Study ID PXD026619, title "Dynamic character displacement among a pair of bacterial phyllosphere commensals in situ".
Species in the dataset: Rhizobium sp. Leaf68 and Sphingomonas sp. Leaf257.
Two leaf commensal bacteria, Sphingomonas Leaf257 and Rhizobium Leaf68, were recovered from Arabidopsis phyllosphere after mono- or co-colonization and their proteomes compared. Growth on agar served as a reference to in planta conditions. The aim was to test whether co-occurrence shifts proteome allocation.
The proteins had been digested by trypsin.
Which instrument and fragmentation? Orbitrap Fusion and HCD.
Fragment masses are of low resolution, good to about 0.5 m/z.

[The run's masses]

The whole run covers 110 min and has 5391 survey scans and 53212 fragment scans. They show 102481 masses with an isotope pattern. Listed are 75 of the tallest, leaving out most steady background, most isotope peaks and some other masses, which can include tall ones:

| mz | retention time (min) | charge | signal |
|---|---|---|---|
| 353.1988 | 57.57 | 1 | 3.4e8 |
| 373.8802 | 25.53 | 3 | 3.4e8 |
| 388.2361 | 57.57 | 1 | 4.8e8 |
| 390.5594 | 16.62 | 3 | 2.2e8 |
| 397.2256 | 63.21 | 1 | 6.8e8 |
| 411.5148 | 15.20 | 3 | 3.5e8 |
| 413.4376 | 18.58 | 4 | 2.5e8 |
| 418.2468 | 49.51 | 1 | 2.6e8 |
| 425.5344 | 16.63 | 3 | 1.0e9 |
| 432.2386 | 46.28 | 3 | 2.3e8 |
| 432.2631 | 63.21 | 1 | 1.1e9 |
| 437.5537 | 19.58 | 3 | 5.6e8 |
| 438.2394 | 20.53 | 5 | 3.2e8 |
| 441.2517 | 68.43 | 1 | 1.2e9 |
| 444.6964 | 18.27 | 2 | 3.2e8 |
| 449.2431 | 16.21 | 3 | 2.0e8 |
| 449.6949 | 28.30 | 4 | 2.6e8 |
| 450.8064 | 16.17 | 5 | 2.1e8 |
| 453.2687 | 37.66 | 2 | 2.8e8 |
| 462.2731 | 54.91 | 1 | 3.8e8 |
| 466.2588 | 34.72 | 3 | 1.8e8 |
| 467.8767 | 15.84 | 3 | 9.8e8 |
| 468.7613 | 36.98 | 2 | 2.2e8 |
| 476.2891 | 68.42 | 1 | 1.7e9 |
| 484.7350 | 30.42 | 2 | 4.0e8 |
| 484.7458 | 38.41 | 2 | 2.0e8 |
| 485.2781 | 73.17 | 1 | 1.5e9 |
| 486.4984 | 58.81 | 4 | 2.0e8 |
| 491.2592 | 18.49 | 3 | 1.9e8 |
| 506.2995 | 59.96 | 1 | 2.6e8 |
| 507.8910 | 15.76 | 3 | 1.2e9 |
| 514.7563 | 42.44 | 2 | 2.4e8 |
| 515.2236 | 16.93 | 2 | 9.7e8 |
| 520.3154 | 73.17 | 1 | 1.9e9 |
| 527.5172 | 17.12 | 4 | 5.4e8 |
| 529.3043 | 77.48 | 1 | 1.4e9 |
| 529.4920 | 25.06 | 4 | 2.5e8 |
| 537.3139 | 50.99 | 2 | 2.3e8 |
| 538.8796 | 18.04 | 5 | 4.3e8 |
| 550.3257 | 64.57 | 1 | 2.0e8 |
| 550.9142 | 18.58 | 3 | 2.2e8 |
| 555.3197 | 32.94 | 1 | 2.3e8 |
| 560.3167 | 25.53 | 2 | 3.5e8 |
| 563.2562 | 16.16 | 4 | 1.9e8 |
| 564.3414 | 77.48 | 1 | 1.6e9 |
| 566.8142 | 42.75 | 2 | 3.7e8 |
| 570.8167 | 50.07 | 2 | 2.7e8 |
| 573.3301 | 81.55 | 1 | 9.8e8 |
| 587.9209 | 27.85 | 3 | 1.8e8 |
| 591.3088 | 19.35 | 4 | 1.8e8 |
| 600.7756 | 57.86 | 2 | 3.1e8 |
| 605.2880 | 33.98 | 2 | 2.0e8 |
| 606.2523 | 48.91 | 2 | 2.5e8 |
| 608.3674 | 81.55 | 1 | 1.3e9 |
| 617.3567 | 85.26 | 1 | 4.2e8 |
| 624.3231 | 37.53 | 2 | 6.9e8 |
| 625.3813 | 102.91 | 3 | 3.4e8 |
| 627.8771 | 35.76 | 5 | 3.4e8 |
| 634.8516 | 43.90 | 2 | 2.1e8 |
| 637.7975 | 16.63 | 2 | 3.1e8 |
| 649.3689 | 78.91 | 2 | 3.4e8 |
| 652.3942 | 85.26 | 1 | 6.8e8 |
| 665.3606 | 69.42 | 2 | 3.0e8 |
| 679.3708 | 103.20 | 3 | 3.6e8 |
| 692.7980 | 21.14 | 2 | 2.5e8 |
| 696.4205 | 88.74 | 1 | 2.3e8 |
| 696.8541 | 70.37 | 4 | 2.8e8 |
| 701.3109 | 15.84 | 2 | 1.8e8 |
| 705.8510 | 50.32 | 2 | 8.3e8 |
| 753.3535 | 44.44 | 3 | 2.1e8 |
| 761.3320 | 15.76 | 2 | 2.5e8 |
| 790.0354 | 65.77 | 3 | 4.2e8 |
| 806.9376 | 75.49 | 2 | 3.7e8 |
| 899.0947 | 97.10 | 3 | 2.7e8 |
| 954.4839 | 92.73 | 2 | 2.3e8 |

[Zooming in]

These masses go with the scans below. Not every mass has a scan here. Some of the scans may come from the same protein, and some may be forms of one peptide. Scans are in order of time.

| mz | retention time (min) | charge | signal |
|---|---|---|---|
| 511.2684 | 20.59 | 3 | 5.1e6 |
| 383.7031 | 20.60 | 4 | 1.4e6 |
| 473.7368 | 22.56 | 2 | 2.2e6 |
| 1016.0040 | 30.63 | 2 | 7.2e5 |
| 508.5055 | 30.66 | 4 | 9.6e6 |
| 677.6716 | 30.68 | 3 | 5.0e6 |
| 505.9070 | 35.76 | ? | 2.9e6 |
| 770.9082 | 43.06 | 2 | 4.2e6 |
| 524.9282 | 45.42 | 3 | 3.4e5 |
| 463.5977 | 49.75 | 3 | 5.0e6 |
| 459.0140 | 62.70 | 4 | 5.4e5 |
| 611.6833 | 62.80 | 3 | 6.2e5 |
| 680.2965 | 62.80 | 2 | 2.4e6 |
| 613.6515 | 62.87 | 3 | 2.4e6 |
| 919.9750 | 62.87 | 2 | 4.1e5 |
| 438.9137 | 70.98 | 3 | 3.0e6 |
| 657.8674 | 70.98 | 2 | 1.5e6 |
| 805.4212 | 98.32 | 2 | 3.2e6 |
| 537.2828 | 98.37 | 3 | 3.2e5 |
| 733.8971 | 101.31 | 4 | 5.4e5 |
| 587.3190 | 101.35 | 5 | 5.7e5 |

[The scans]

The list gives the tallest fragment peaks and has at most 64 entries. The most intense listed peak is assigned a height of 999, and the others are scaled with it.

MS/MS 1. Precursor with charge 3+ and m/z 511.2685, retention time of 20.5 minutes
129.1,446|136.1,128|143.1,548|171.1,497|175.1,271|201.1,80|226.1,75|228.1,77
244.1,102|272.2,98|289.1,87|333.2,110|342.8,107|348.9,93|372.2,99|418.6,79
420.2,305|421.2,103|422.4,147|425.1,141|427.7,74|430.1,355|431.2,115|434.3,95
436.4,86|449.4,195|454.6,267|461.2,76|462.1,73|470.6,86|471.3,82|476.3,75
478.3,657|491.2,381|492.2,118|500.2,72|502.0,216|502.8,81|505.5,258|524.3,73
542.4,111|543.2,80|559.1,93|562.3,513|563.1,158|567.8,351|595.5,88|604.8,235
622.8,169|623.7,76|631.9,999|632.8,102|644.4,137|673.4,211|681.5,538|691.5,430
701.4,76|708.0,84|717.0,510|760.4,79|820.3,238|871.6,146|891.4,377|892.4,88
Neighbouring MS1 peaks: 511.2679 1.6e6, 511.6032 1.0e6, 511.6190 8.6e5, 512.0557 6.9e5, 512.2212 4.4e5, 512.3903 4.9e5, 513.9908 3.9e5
Likeliest peptide: VAVKDKAEEAAMNR, near certain
Source protein: ATP-dependent protease (NS258_07035, A0A147HTD3, Sphingomonas sanguinis)
Identified fragments: y11²⁺ 631.9, y13³⁺ 478.3, a2 143.1, y12²⁺ 681.5, y5 562.3, y13²⁺ 717.0, b2 171.1, y6 691.5, y4 491.2, y8 891.4, y10²⁺ 567.8, y3 420.2, y1 175.1, p-H2O³⁺ 505.5, y7 820.3, b12²⁺ or y11-H2O²⁺ 622.8, y5 M+1 563.1, y4 M+1 492.2, y8 M+1 892.4, y2 289.1, y13-H2O²⁺ 708.0

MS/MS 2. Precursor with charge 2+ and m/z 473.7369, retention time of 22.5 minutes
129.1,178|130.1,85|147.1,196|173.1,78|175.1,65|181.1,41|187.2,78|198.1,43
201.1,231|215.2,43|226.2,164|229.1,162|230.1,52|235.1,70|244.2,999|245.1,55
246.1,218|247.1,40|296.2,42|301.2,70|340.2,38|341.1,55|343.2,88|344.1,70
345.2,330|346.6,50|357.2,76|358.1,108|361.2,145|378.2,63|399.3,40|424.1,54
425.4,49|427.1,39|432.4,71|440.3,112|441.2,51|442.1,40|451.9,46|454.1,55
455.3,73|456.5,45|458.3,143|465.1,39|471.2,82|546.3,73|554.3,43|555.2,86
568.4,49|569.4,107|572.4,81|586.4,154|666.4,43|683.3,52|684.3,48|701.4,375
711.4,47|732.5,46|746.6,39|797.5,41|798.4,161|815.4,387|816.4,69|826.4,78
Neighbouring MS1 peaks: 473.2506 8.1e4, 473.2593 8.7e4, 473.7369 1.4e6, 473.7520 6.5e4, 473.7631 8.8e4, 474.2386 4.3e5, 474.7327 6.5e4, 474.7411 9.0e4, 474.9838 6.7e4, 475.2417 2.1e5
Likeliest peptide: MNDQLTPK, near certain
Source protein: ATP-dependent protease (NS258_07035, A0A147HTD3, Sphingomonas sanguinis)
Identified fragments: y2 244.2, y7 815.4, y6 701.4, y3 345.2, b2 246.1, y1 147.1, y1-H2O 129.1, y2-H2O 226.2, b2-NH3 229.1, y7-NH3 798.4, y5 586.4, b3 361.2, y4 458.3, y4-H2O 440.3, y5-NH3 569.4, b3-H2O 343.2, b4-H2O 471.2, y7 M+1 816.4, y6-H2O 683.3, y5-H2O 568.4, y7-H2O 797.5

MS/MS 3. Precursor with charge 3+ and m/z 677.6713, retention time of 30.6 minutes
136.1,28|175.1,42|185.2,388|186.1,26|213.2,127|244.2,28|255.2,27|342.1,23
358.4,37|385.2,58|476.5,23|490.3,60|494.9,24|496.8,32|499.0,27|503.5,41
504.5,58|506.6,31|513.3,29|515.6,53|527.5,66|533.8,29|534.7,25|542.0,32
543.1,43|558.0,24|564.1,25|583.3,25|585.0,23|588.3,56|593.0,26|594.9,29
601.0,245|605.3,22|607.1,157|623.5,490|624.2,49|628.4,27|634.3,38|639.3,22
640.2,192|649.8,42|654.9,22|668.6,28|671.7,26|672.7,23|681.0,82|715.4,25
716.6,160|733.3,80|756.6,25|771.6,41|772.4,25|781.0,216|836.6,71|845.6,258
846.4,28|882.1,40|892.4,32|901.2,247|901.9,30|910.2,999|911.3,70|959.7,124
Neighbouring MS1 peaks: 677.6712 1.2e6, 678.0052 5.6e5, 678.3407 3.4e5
Likeliest peptide: LVEEEADKRLDQDEVSR, near certain
Source protein: ATP-dependent protease (NS258_07035, A0A147HTD3, Sphingomonas sanguinis)
Identified fragments: y15²⁺ 910.2, y10²⁺ 623.5, a2 185.2, y14²⁺ 845.6, y15-H2O²⁺ 901.2, y13²⁺ 781.0, y16³⁺ 640.2, y12²⁺ 716.6, y15³⁺ 607.1, b2 213.2, y16²⁺ 959.7, y11²⁺ 681.0, y6 733.3, y4 490.3, y1 175.1, y6-H2O 715.4, b3 342.1, y5 605.3

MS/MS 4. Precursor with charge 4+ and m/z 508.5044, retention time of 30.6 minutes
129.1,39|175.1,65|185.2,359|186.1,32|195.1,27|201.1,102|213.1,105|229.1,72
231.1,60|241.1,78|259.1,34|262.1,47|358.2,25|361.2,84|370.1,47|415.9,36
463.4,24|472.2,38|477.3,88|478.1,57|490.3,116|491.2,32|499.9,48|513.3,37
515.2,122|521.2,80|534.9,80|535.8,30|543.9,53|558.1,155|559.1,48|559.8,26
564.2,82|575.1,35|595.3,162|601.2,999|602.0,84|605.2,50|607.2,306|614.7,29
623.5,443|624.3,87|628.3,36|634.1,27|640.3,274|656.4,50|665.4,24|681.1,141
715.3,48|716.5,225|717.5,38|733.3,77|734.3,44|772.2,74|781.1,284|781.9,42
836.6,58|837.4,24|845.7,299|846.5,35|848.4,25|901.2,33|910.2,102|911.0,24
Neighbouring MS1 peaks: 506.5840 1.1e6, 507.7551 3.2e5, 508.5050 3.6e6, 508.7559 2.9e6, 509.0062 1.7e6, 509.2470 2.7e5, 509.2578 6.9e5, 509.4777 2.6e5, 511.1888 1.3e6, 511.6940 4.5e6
Same neutral mass as scan 3, at another charge and at about the same time. The peaks in common include that scan's y10²⁺, y11²⁺, y12²⁺, y13²⁺, y14²⁺, y15²⁺, y15³⁺ and y16³⁺.
Likeliest peptide: LVEEEADKRLDQDEVSR, near certain
Source protein: ATP-dependent protease (NS258_07035, A0A147HTD3, Sphingomonas sanguinis)
Identified fragments: y15-H2O³⁺ 601.2, y10²⁺ 623.5, a2 185.2, y15³⁺ 607.2, y14²⁺ 845.7, y13²⁺ 781.1, y16³⁺ 640.3, y12²⁺ 716.5, y11²⁺ 681.1, y4 490.3, b2 213.1, y15²⁺ 910.2, y3 361.2, y14³⁺ 564.2, y13³⁺ 521.2, y6 733.3, y1 175.1, y5 605.2, y6-H2O 715.3, y2 262.1, y6 M+1 734.3, y4 M+1 491.2, b2-H2O 195.1, y7 848.4

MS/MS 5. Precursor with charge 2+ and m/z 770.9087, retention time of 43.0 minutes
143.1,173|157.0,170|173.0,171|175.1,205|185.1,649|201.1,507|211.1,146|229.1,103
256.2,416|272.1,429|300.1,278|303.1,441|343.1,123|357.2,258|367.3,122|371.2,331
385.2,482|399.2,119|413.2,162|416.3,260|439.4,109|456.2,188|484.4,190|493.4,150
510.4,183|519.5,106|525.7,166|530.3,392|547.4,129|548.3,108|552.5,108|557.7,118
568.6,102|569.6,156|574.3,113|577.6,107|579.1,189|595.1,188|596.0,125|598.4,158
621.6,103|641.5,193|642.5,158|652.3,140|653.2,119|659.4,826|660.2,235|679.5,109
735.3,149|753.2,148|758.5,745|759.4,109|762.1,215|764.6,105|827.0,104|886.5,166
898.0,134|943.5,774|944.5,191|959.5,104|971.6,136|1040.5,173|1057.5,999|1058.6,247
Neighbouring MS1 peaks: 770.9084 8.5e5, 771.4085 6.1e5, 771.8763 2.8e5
Likeliest peptide: IAAEVNGQVENIGAR, near certain
Source protein: ATP-dependent protease (NS258_07035, A0A147HTD3, Sphingomonas sanguinis)
Identified fragments: y10 1057.5, y6 659.4, y9 943.5, y7 758.5, b2 185.1, b4 385.2, y3 303.1, b3 256.2, y5 530.3, y4 416.3, a4 357.2, y10 M+1 1058.6, y6 M+1 660.2, p-H2O²⁺ 762.1, y1 175.1, y9 M+1 944.5, b5 484.4, a5 456.2, y10-NH3 1040.5, a2 or y1-H2O 157.0, y8 886.5, b6 598.4, y7 M+1 759.4, y2-NH3 229.1

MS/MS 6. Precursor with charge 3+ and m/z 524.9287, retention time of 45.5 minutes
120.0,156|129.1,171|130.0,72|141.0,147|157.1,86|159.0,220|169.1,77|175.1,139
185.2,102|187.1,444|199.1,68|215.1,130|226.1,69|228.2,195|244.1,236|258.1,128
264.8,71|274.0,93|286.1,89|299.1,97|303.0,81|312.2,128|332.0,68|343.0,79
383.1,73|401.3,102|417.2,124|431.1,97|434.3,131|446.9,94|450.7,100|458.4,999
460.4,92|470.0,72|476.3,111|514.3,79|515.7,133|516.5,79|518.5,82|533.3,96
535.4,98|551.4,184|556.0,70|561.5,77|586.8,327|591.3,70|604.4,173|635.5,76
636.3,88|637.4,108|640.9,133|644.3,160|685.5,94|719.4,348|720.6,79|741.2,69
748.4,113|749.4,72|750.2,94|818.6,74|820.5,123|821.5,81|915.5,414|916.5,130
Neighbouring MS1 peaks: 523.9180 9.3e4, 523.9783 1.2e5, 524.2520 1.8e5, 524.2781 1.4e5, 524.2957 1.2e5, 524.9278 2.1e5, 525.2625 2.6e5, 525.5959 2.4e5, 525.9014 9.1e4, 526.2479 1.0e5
Likeliest peptide: ADVDAGEPVDAVMKR, near certain
Source protein: DNA-directed DNA polymerase (N4G62_10525, A0ABU5LRV8, Sphingomonas sanguinis)
Identified fragments: y8²⁺ 458.4, b2 187.1, y8 915.5, y6 719.4, y11²⁺ 586.8, a2 159.0, y10²⁺ 551.4, y5 604.4, y12²⁺ 644.3, y1 175.1, y3 434.3, y8 M+1 916.5, y3-NH3 417.2, b10-H2O²⁺ 476.3, y4 533.3, b3 286.1, y1-H2O 157.1, y6 M+1 720.6, b2-H2O 169.1, b12-H2O²⁺ 561.5, y7 818.6, b4-H2O 383.1

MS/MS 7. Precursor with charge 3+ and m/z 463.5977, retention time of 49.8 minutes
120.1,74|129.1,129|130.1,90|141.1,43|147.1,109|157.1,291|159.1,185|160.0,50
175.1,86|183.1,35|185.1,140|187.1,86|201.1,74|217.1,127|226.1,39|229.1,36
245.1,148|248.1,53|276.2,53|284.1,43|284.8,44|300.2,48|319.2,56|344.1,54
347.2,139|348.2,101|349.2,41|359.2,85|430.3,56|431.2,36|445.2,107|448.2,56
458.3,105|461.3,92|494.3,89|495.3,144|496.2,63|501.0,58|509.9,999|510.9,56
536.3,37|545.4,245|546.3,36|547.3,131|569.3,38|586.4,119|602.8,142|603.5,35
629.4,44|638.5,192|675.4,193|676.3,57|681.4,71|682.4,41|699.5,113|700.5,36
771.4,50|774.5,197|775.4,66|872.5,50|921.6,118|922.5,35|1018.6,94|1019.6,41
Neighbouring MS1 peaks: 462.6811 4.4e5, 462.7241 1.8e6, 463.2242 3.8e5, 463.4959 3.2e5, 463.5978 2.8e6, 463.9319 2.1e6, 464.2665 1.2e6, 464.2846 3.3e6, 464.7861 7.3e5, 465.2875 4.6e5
Likeliest peptide: LADAPFVKVEATK, near certain
Source protein: ATP-dependent protease (NS258_07035, A0A147HTD3, Sphingomonas sanguinis)
Identified fragments: y9²⁺ 509.9, a2 157.1, y10²⁺ 545.4, y7 774.5, y6 675.4, y12²⁺ 638.5, y11²⁺ 602.8, b2 185.1, y5 547.3, y1-H2O 129.1, y8 921.6, y1 147.1, y9 1018.6, y8²⁺ 461.3, imm F 120.1, y7 M+1 775.4, y6 M+1 676.3, y4-H2O 430.3, y3 319.2, y4 448.2, y2 248.1, b3 300.2, y9 M+1 1019.6, y8 M+1 922.5

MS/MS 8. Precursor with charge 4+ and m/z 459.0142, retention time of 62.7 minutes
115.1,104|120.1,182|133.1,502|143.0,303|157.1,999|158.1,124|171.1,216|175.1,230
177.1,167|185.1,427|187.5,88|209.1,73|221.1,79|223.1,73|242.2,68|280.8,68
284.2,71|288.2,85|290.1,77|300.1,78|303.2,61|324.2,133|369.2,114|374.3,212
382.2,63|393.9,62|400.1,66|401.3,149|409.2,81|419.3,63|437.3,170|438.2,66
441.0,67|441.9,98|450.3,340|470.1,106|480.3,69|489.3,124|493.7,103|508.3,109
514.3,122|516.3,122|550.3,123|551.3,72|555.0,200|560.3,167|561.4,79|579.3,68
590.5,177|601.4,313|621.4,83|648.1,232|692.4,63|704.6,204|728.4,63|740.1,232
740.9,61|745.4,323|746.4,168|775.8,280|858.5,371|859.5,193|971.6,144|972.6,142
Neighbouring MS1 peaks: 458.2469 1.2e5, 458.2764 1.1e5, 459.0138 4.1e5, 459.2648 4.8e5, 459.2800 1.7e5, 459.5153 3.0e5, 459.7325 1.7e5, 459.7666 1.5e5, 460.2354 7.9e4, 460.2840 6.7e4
Likeliest peptide: AIVAALDAHIIGQADAKR, near certain
Source protein: ATP-dependent protease (NS258_07035, A0A147HTD3, Sphingomonas sanguinis)
Identified fragments: a2 or y1-H2O 157.1, b2 185.1, y8 858.5, y7 745.4, y15²⁺ 775.8, y12²⁺ 648.1, y14²⁺ 740.1, y1 175.1, y3 374.3, y13²⁺ 704.6, y10²⁺ 555.0, y8 M+1 859.5, y11²⁺ 590.5, y7 M+1 746.4, y5 560.3, y9 971.6, y4 489.3, y13³⁺ 470.1, y14³⁺ 493.7, y5 M+1 561.4, b3 284.2, y5²⁺ 280.8, y7-NH3 728.4, y11³⁺ 393.9, y2 303.2

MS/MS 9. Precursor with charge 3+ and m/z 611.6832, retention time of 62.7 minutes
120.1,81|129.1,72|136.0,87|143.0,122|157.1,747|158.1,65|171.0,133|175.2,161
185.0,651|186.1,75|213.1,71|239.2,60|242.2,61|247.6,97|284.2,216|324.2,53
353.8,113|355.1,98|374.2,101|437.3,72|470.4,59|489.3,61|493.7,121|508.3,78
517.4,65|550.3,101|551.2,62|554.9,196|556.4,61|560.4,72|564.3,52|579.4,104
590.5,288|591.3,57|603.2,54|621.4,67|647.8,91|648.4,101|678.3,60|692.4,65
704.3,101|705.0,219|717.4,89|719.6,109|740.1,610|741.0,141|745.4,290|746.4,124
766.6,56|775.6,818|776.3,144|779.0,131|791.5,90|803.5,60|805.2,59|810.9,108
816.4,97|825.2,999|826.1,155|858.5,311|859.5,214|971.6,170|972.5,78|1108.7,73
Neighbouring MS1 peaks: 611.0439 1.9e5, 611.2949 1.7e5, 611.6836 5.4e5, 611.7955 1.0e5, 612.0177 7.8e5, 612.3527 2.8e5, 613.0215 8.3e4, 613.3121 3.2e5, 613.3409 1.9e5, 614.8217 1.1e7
The same neutral mass as scan 8, in a different charge state and at about the same time. Recurring here: scan 8's y9, y10²⁺, y11²⁺, y12²⁺, y13²⁺, y14²⁺, y14³⁺ and y15²⁺.
Likeliest peptide: AIVAALDAHIIGQADAKR, near certain
Source protein: ATP-dependent protease (NS258_07035, A0A147HTD3, Sphingomonas sanguinis)
Identified fragments: y16²⁺ 825.2, y15²⁺ 775.6, a2 or y1-H2O 157.1, b2 185.0, y14²⁺ 740.1, y8 858.5, y7 745.4, y11²⁺ 590.5, b3 284.2, y8 M+1 859.5, y10²⁺ 554.9, y9 971.6, y1 175.2, y7 M+1 746.4, y14³⁺ 493.7, y3 374.2, y13²⁺ 704.3, y16³⁺ 550.3, y16-NH3²⁺ or y16-H2O²⁺ 816.4, y12²⁺ 647.8, y9 M+1 972.5, y10 1108.7, y5 560.4, y4 489.3

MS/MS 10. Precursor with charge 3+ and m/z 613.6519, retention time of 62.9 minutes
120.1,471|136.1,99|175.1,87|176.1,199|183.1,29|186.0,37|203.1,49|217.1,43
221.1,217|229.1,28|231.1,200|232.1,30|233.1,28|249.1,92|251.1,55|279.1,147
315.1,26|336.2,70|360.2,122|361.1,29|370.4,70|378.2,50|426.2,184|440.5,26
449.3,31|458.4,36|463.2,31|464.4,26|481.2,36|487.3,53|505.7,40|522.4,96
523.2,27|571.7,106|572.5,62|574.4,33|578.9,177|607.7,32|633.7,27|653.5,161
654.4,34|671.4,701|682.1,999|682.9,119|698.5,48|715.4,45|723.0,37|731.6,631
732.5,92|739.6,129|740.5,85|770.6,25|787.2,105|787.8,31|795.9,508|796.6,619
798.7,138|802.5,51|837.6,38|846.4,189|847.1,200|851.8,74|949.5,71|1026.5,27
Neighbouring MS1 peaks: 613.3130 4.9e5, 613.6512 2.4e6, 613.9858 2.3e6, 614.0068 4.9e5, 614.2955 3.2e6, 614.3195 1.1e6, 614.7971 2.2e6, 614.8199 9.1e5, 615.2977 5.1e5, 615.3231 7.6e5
Likeliest peptide: FTEVGYVGRDVEQIAR, near certain
Source protein: ATP-dependent protease (NS258_07035, A0A147HTD3, Sphingomonas sanguinis)
Identified fragments: y12²⁺ 682.1, y13²⁺ 731.6, y14²⁺ 795.9, imm F 120.1, a2 221.1, b2-H2O 231.1, y15²⁺ 846.4, y11²⁺ 653.5, b3-H2O 360.2, y10²⁺ 571.7, y14-H2O²⁺ 787.2, imm Y 136.1, y9²⁺ 522.4, b2 249.1, y1 175.1, y4 487.3, b3 378.2, y6 715.4, b3-H2O M+1 361.1, y2-NH3 229.1

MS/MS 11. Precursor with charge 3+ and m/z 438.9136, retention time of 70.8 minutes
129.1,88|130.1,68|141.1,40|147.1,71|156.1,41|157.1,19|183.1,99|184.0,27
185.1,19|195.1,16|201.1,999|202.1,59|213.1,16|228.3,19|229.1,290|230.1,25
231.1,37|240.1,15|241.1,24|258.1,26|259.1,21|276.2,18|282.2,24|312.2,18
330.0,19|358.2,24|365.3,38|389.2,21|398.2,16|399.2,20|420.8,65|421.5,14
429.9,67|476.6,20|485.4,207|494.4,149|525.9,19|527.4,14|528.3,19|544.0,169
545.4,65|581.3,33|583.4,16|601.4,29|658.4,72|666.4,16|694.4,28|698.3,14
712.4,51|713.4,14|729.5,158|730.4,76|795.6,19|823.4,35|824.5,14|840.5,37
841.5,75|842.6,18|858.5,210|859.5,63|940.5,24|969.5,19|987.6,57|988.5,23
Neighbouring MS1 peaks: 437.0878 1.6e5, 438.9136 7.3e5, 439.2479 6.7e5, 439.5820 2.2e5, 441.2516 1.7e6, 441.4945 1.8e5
Likeliest peptide: DLVEEAIRLEK, near certain
Source protein: ATP-dependent protease (NS258_07035, A0A147HTD3, Sphingomonas sanguinis)
Identified fragments: a2 201.1, b2 229.1, y7 858.5, y8-H2O²⁺ 485.4, y9²⁺ 544.0, y6 729.5, y8²⁺ 494.4, y1-H2O 129.1, y6 M+1 730.4, y7-NH3 841.5, y5 658.4, y1 147.1, y7²⁺ 429.9, y7-H2O²⁺ 420.8, y4 545.4, y7 M+1 859.5, y8 987.6, y6-NH3 712.4, y6²⁺ 365.3, y7-H2O 840.5, y2-H2O 258.1, y8 M+1 988.5, y3 389.2, y7-NH3 M+1 842.6, y6-NH3 M+1 713.4

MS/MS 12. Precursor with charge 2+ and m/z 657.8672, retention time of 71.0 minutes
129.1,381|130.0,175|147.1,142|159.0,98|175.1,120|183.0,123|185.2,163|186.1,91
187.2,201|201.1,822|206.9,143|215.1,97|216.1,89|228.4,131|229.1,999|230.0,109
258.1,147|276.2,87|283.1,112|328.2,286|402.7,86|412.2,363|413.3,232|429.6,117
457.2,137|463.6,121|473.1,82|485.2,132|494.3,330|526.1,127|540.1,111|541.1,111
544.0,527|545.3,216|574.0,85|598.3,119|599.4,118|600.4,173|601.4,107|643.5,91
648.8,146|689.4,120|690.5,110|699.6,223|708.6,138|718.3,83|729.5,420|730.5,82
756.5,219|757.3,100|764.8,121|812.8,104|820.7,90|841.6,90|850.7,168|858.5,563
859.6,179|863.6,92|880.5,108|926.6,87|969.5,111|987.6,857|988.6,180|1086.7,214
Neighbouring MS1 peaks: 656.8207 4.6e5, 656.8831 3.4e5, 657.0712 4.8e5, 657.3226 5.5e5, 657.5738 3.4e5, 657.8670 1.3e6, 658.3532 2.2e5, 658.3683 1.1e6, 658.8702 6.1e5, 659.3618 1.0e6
The same neutral mass as scan 11, in a different charge state and at about the same time. Shared peaks include that scan's b2, y1, y4, y6, y7, y8, y8²⁺ and y9²⁺.
Likeliest peptide: DLVEEAIRLEK, near certain
Source protein: ATP-dependent protease (NS258_07035, A0A147HTD3, Sphingomonas sanguinis)
Identified fragments: b2 229.1, y8 987.6, a2 201.1, y7 858.5, y9²⁺ 544.0, y6 729.5, y1-H2O 129.1, y8²⁺ 494.3, b3 328.2, y4 545.3, y9 1086.7, y8 M+1 988.6, y7 M+1 859.6, y10²⁺ 600.4, y2-H2O 258.1, p-H2O²⁺ 648.8, y1 147.1, b4 457.2, b8 926.6, y2 276.2, y6 M+1 730.5

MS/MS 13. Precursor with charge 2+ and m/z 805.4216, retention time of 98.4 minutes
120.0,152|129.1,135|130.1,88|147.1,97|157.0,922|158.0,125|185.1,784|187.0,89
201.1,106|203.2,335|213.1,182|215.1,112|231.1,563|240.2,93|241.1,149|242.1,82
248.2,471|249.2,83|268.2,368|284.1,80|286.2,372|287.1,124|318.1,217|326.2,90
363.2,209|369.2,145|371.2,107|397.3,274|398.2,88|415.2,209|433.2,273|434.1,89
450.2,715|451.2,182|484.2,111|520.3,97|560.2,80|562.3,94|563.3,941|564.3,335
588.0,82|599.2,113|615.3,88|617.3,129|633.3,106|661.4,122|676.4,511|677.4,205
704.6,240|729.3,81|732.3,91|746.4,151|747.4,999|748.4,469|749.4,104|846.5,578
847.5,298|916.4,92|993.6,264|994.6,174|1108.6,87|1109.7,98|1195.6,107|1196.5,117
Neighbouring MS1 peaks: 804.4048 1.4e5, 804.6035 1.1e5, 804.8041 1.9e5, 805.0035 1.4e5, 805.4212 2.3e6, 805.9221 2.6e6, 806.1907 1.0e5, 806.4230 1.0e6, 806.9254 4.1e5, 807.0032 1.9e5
Likeliest peptide: ALTESDFVAILSDTK, near certain
Source protein: ATP-dependent protease (NS258_07035, A0A147HTD3, Sphingomonas sanguinis)
Identified fragments: y7 747.4, y5 563.3, a2 157.0, b2 185.1, y4 450.2, y8 846.5, y2-NH3 231.1, y6 676.4, y2 248.2, y7 M+1 748.4, b3 286.2, b3-H2O 268.2, y5 M+1 564.3, y8 M+1 847.5, b4-H2O 397.3, y4-NH3 433.2, y9 993.6, b4 415.2, y3 363.2, y6 M+1 677.4, y4 M+1 451.2, y9 M+1 994.6, imm F 120.0, b7-H2O 746.4, y1-H2O 129.1, b6 617.3, b6-H2O 599.2, b5-H2O 484.2, y11 1195.6, y1 147.1, b9-H2O 916.4, y4-NH3 M+1 434.1, b4-H2O M+1 398.2, y10 1108.6

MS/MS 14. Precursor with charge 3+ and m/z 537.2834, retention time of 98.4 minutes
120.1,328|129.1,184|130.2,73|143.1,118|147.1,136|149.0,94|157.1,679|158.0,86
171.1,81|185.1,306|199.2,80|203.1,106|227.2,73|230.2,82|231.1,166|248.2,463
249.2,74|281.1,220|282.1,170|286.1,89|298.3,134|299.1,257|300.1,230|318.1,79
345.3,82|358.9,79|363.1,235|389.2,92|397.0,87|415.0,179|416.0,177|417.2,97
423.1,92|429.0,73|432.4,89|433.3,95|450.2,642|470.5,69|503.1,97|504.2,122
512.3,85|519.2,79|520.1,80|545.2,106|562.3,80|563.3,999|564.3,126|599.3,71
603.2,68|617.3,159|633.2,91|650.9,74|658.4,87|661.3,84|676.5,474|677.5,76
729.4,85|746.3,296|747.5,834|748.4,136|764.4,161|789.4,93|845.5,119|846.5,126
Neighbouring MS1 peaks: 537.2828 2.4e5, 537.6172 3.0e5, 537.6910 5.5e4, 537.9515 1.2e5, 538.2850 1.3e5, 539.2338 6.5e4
Same neutral mass as scan 13, in a different charge state and at about the same time. Recurring here: scan 13's y1, y2, y3, y4, y5, y6, y7 and y8.
Likeliest peptide: ALTESDFVAILSDTK, near certain
Source protein: ATP-dependent protease (NS258_07035, A0A147HTD3, Sphingomonas sanguinis)
Identified fragments: y5 563.3, y7 747.5, a2 157.1, y4 450.2, y6 676.5, y2 248.2, imm F 120.1, b2 185.1, b7-H2O 746.3, y3 363.1, y1-H2O 129.1, b7 764.4, b6 617.3, y1 147.1, y7 M+1 748.4, y8 846.5, y5 M+1 564.3, b8²⁺ 432.4, y6-H2O 658.4, y7-H2O 729.4, y2-H2O 230.2, y6 M+1 677.5, b6-H2O 599.3

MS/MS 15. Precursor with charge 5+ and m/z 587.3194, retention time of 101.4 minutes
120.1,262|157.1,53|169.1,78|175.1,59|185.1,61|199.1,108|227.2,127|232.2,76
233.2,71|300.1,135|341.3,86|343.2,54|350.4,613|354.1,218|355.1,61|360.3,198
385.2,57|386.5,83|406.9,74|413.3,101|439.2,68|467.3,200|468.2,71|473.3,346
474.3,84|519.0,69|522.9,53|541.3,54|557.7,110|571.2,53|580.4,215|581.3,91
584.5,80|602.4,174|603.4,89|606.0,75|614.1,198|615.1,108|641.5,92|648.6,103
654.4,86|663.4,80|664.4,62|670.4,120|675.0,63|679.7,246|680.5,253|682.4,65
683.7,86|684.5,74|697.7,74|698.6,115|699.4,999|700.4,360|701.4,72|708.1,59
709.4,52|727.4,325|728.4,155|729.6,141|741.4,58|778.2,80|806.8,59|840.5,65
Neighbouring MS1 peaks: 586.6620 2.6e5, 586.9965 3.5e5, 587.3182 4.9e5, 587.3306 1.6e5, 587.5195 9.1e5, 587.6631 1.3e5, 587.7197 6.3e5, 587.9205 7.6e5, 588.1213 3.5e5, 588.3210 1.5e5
Likeliest peptide: TDHILFIASGAFHVAKPSDLLPELQGR, near certain
Source protein: ATP-dependent protease (NS258_07035, A0A147HTD3, Sphingomonas sanguinis)
Identified fragments: y6 699.4, y6²⁺ 350.4, y6 M+1 700.4, y4 473.3, b6 727.4, imm F 120.1, b3 354.1, b5 580.4, b4 467.3, y3 360.3, y5 602.4, b6 M+1 728.4, b19³⁺ 670.4, y20³⁺ 698.6, b2-H2O 199.1, b5 M+1 581.3, y5 M+1 603.4, y4 M+1 474.3, y2 232.2, y7²⁺ 406.9, b4 M+1 468.2, a4 439.2, b7 840.5, y6-NH3 682.4, b3 M+1 355.1, y1 175.1, y3-NH3 343.2, b6-H2O 709.4

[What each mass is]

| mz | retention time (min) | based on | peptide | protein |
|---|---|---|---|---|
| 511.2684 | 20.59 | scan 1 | VAVKDKAEEAAMNR | ATP-dependent protease (A0A147HTD3) |
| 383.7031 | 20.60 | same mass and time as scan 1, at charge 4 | VAVKDKAEEAAMNR | ATP-dependent protease (A0A147HTD3) |
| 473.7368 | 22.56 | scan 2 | MNDQLTPK | ATP-dependent protease (A0A147HTD3) |
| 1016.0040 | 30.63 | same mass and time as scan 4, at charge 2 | LVEEEADKRLDQDEVSR | ATP-dependent protease (A0A147HTD3) |
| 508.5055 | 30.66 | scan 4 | LVEEEADKRLDQDEVSR | ATP-dependent protease (A0A147HTD3) |
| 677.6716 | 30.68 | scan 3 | LVEEEADKRLDQDEVSR | ATP-dependent protease (A0A147HTD3) |
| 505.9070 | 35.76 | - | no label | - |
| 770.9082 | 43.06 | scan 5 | IAAEVNGQVENIGAR | ATP-dependent protease (A0A147HTD3) |
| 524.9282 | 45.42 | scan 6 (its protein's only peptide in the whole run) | ADVDAGEPVDAVMKR | DNA-directed DNA polymerase (A0ABU5LRV8) (rests on one peptide) |
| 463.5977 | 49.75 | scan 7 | LADAPFVKVEATK | ATP-dependent protease (A0A147HTD3) |
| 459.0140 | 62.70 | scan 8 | AIVAALDAHIIGQADAKR | ATP-dependent protease (A0A147HTD3) |
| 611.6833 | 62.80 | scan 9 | AIVAALDAHIIGQADAKR | ATP-dependent protease (A0A147HTD3) |
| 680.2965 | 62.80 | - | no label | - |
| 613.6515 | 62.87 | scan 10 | FTEVGYVGRDVEQIAR | ATP-dependent protease (A0A147HTD3) |
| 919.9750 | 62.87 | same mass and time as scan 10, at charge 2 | FTEVGYVGRDVEQIAR | ATP-dependent protease (A0A147HTD3) |
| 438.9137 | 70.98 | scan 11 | DLVEEAIRLEK | ATP-dependent protease (A0A147HTD3) |
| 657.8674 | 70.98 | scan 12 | DLVEEAIRLEK | ATP-dependent protease (A0A147HTD3) |
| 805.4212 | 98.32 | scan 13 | ALTESDFVAILSDTK | ATP-dependent protease (A0A147HTD3) |
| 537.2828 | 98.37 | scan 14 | ALTESDFVAILSDTK | ATP-dependent protease (A0A147HTD3) |
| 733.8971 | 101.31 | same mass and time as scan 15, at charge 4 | TDHILFIASGAFHVAKPSDLLPELQGR | ATP-dependent protease (A0A147HTD3) |
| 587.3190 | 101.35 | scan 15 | TDHILFIASGAFHVAKPSDLLPELQGR | ATP-dependent protease (A0A147HTD3) |

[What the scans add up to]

- Scans 1, 2, 3, 4, 5, 7, 8, 9, 10, 11, 12, 13, 14 and 15: 10 peptides of ATP-dependent protease (NS258_07035, A0A147HTD3, Sphingomonas sanguinis). These scans cover residues 1-26, 74-113, 118-131, 215-231, 288-314, 323-337 and 368-382 of its 432 residues.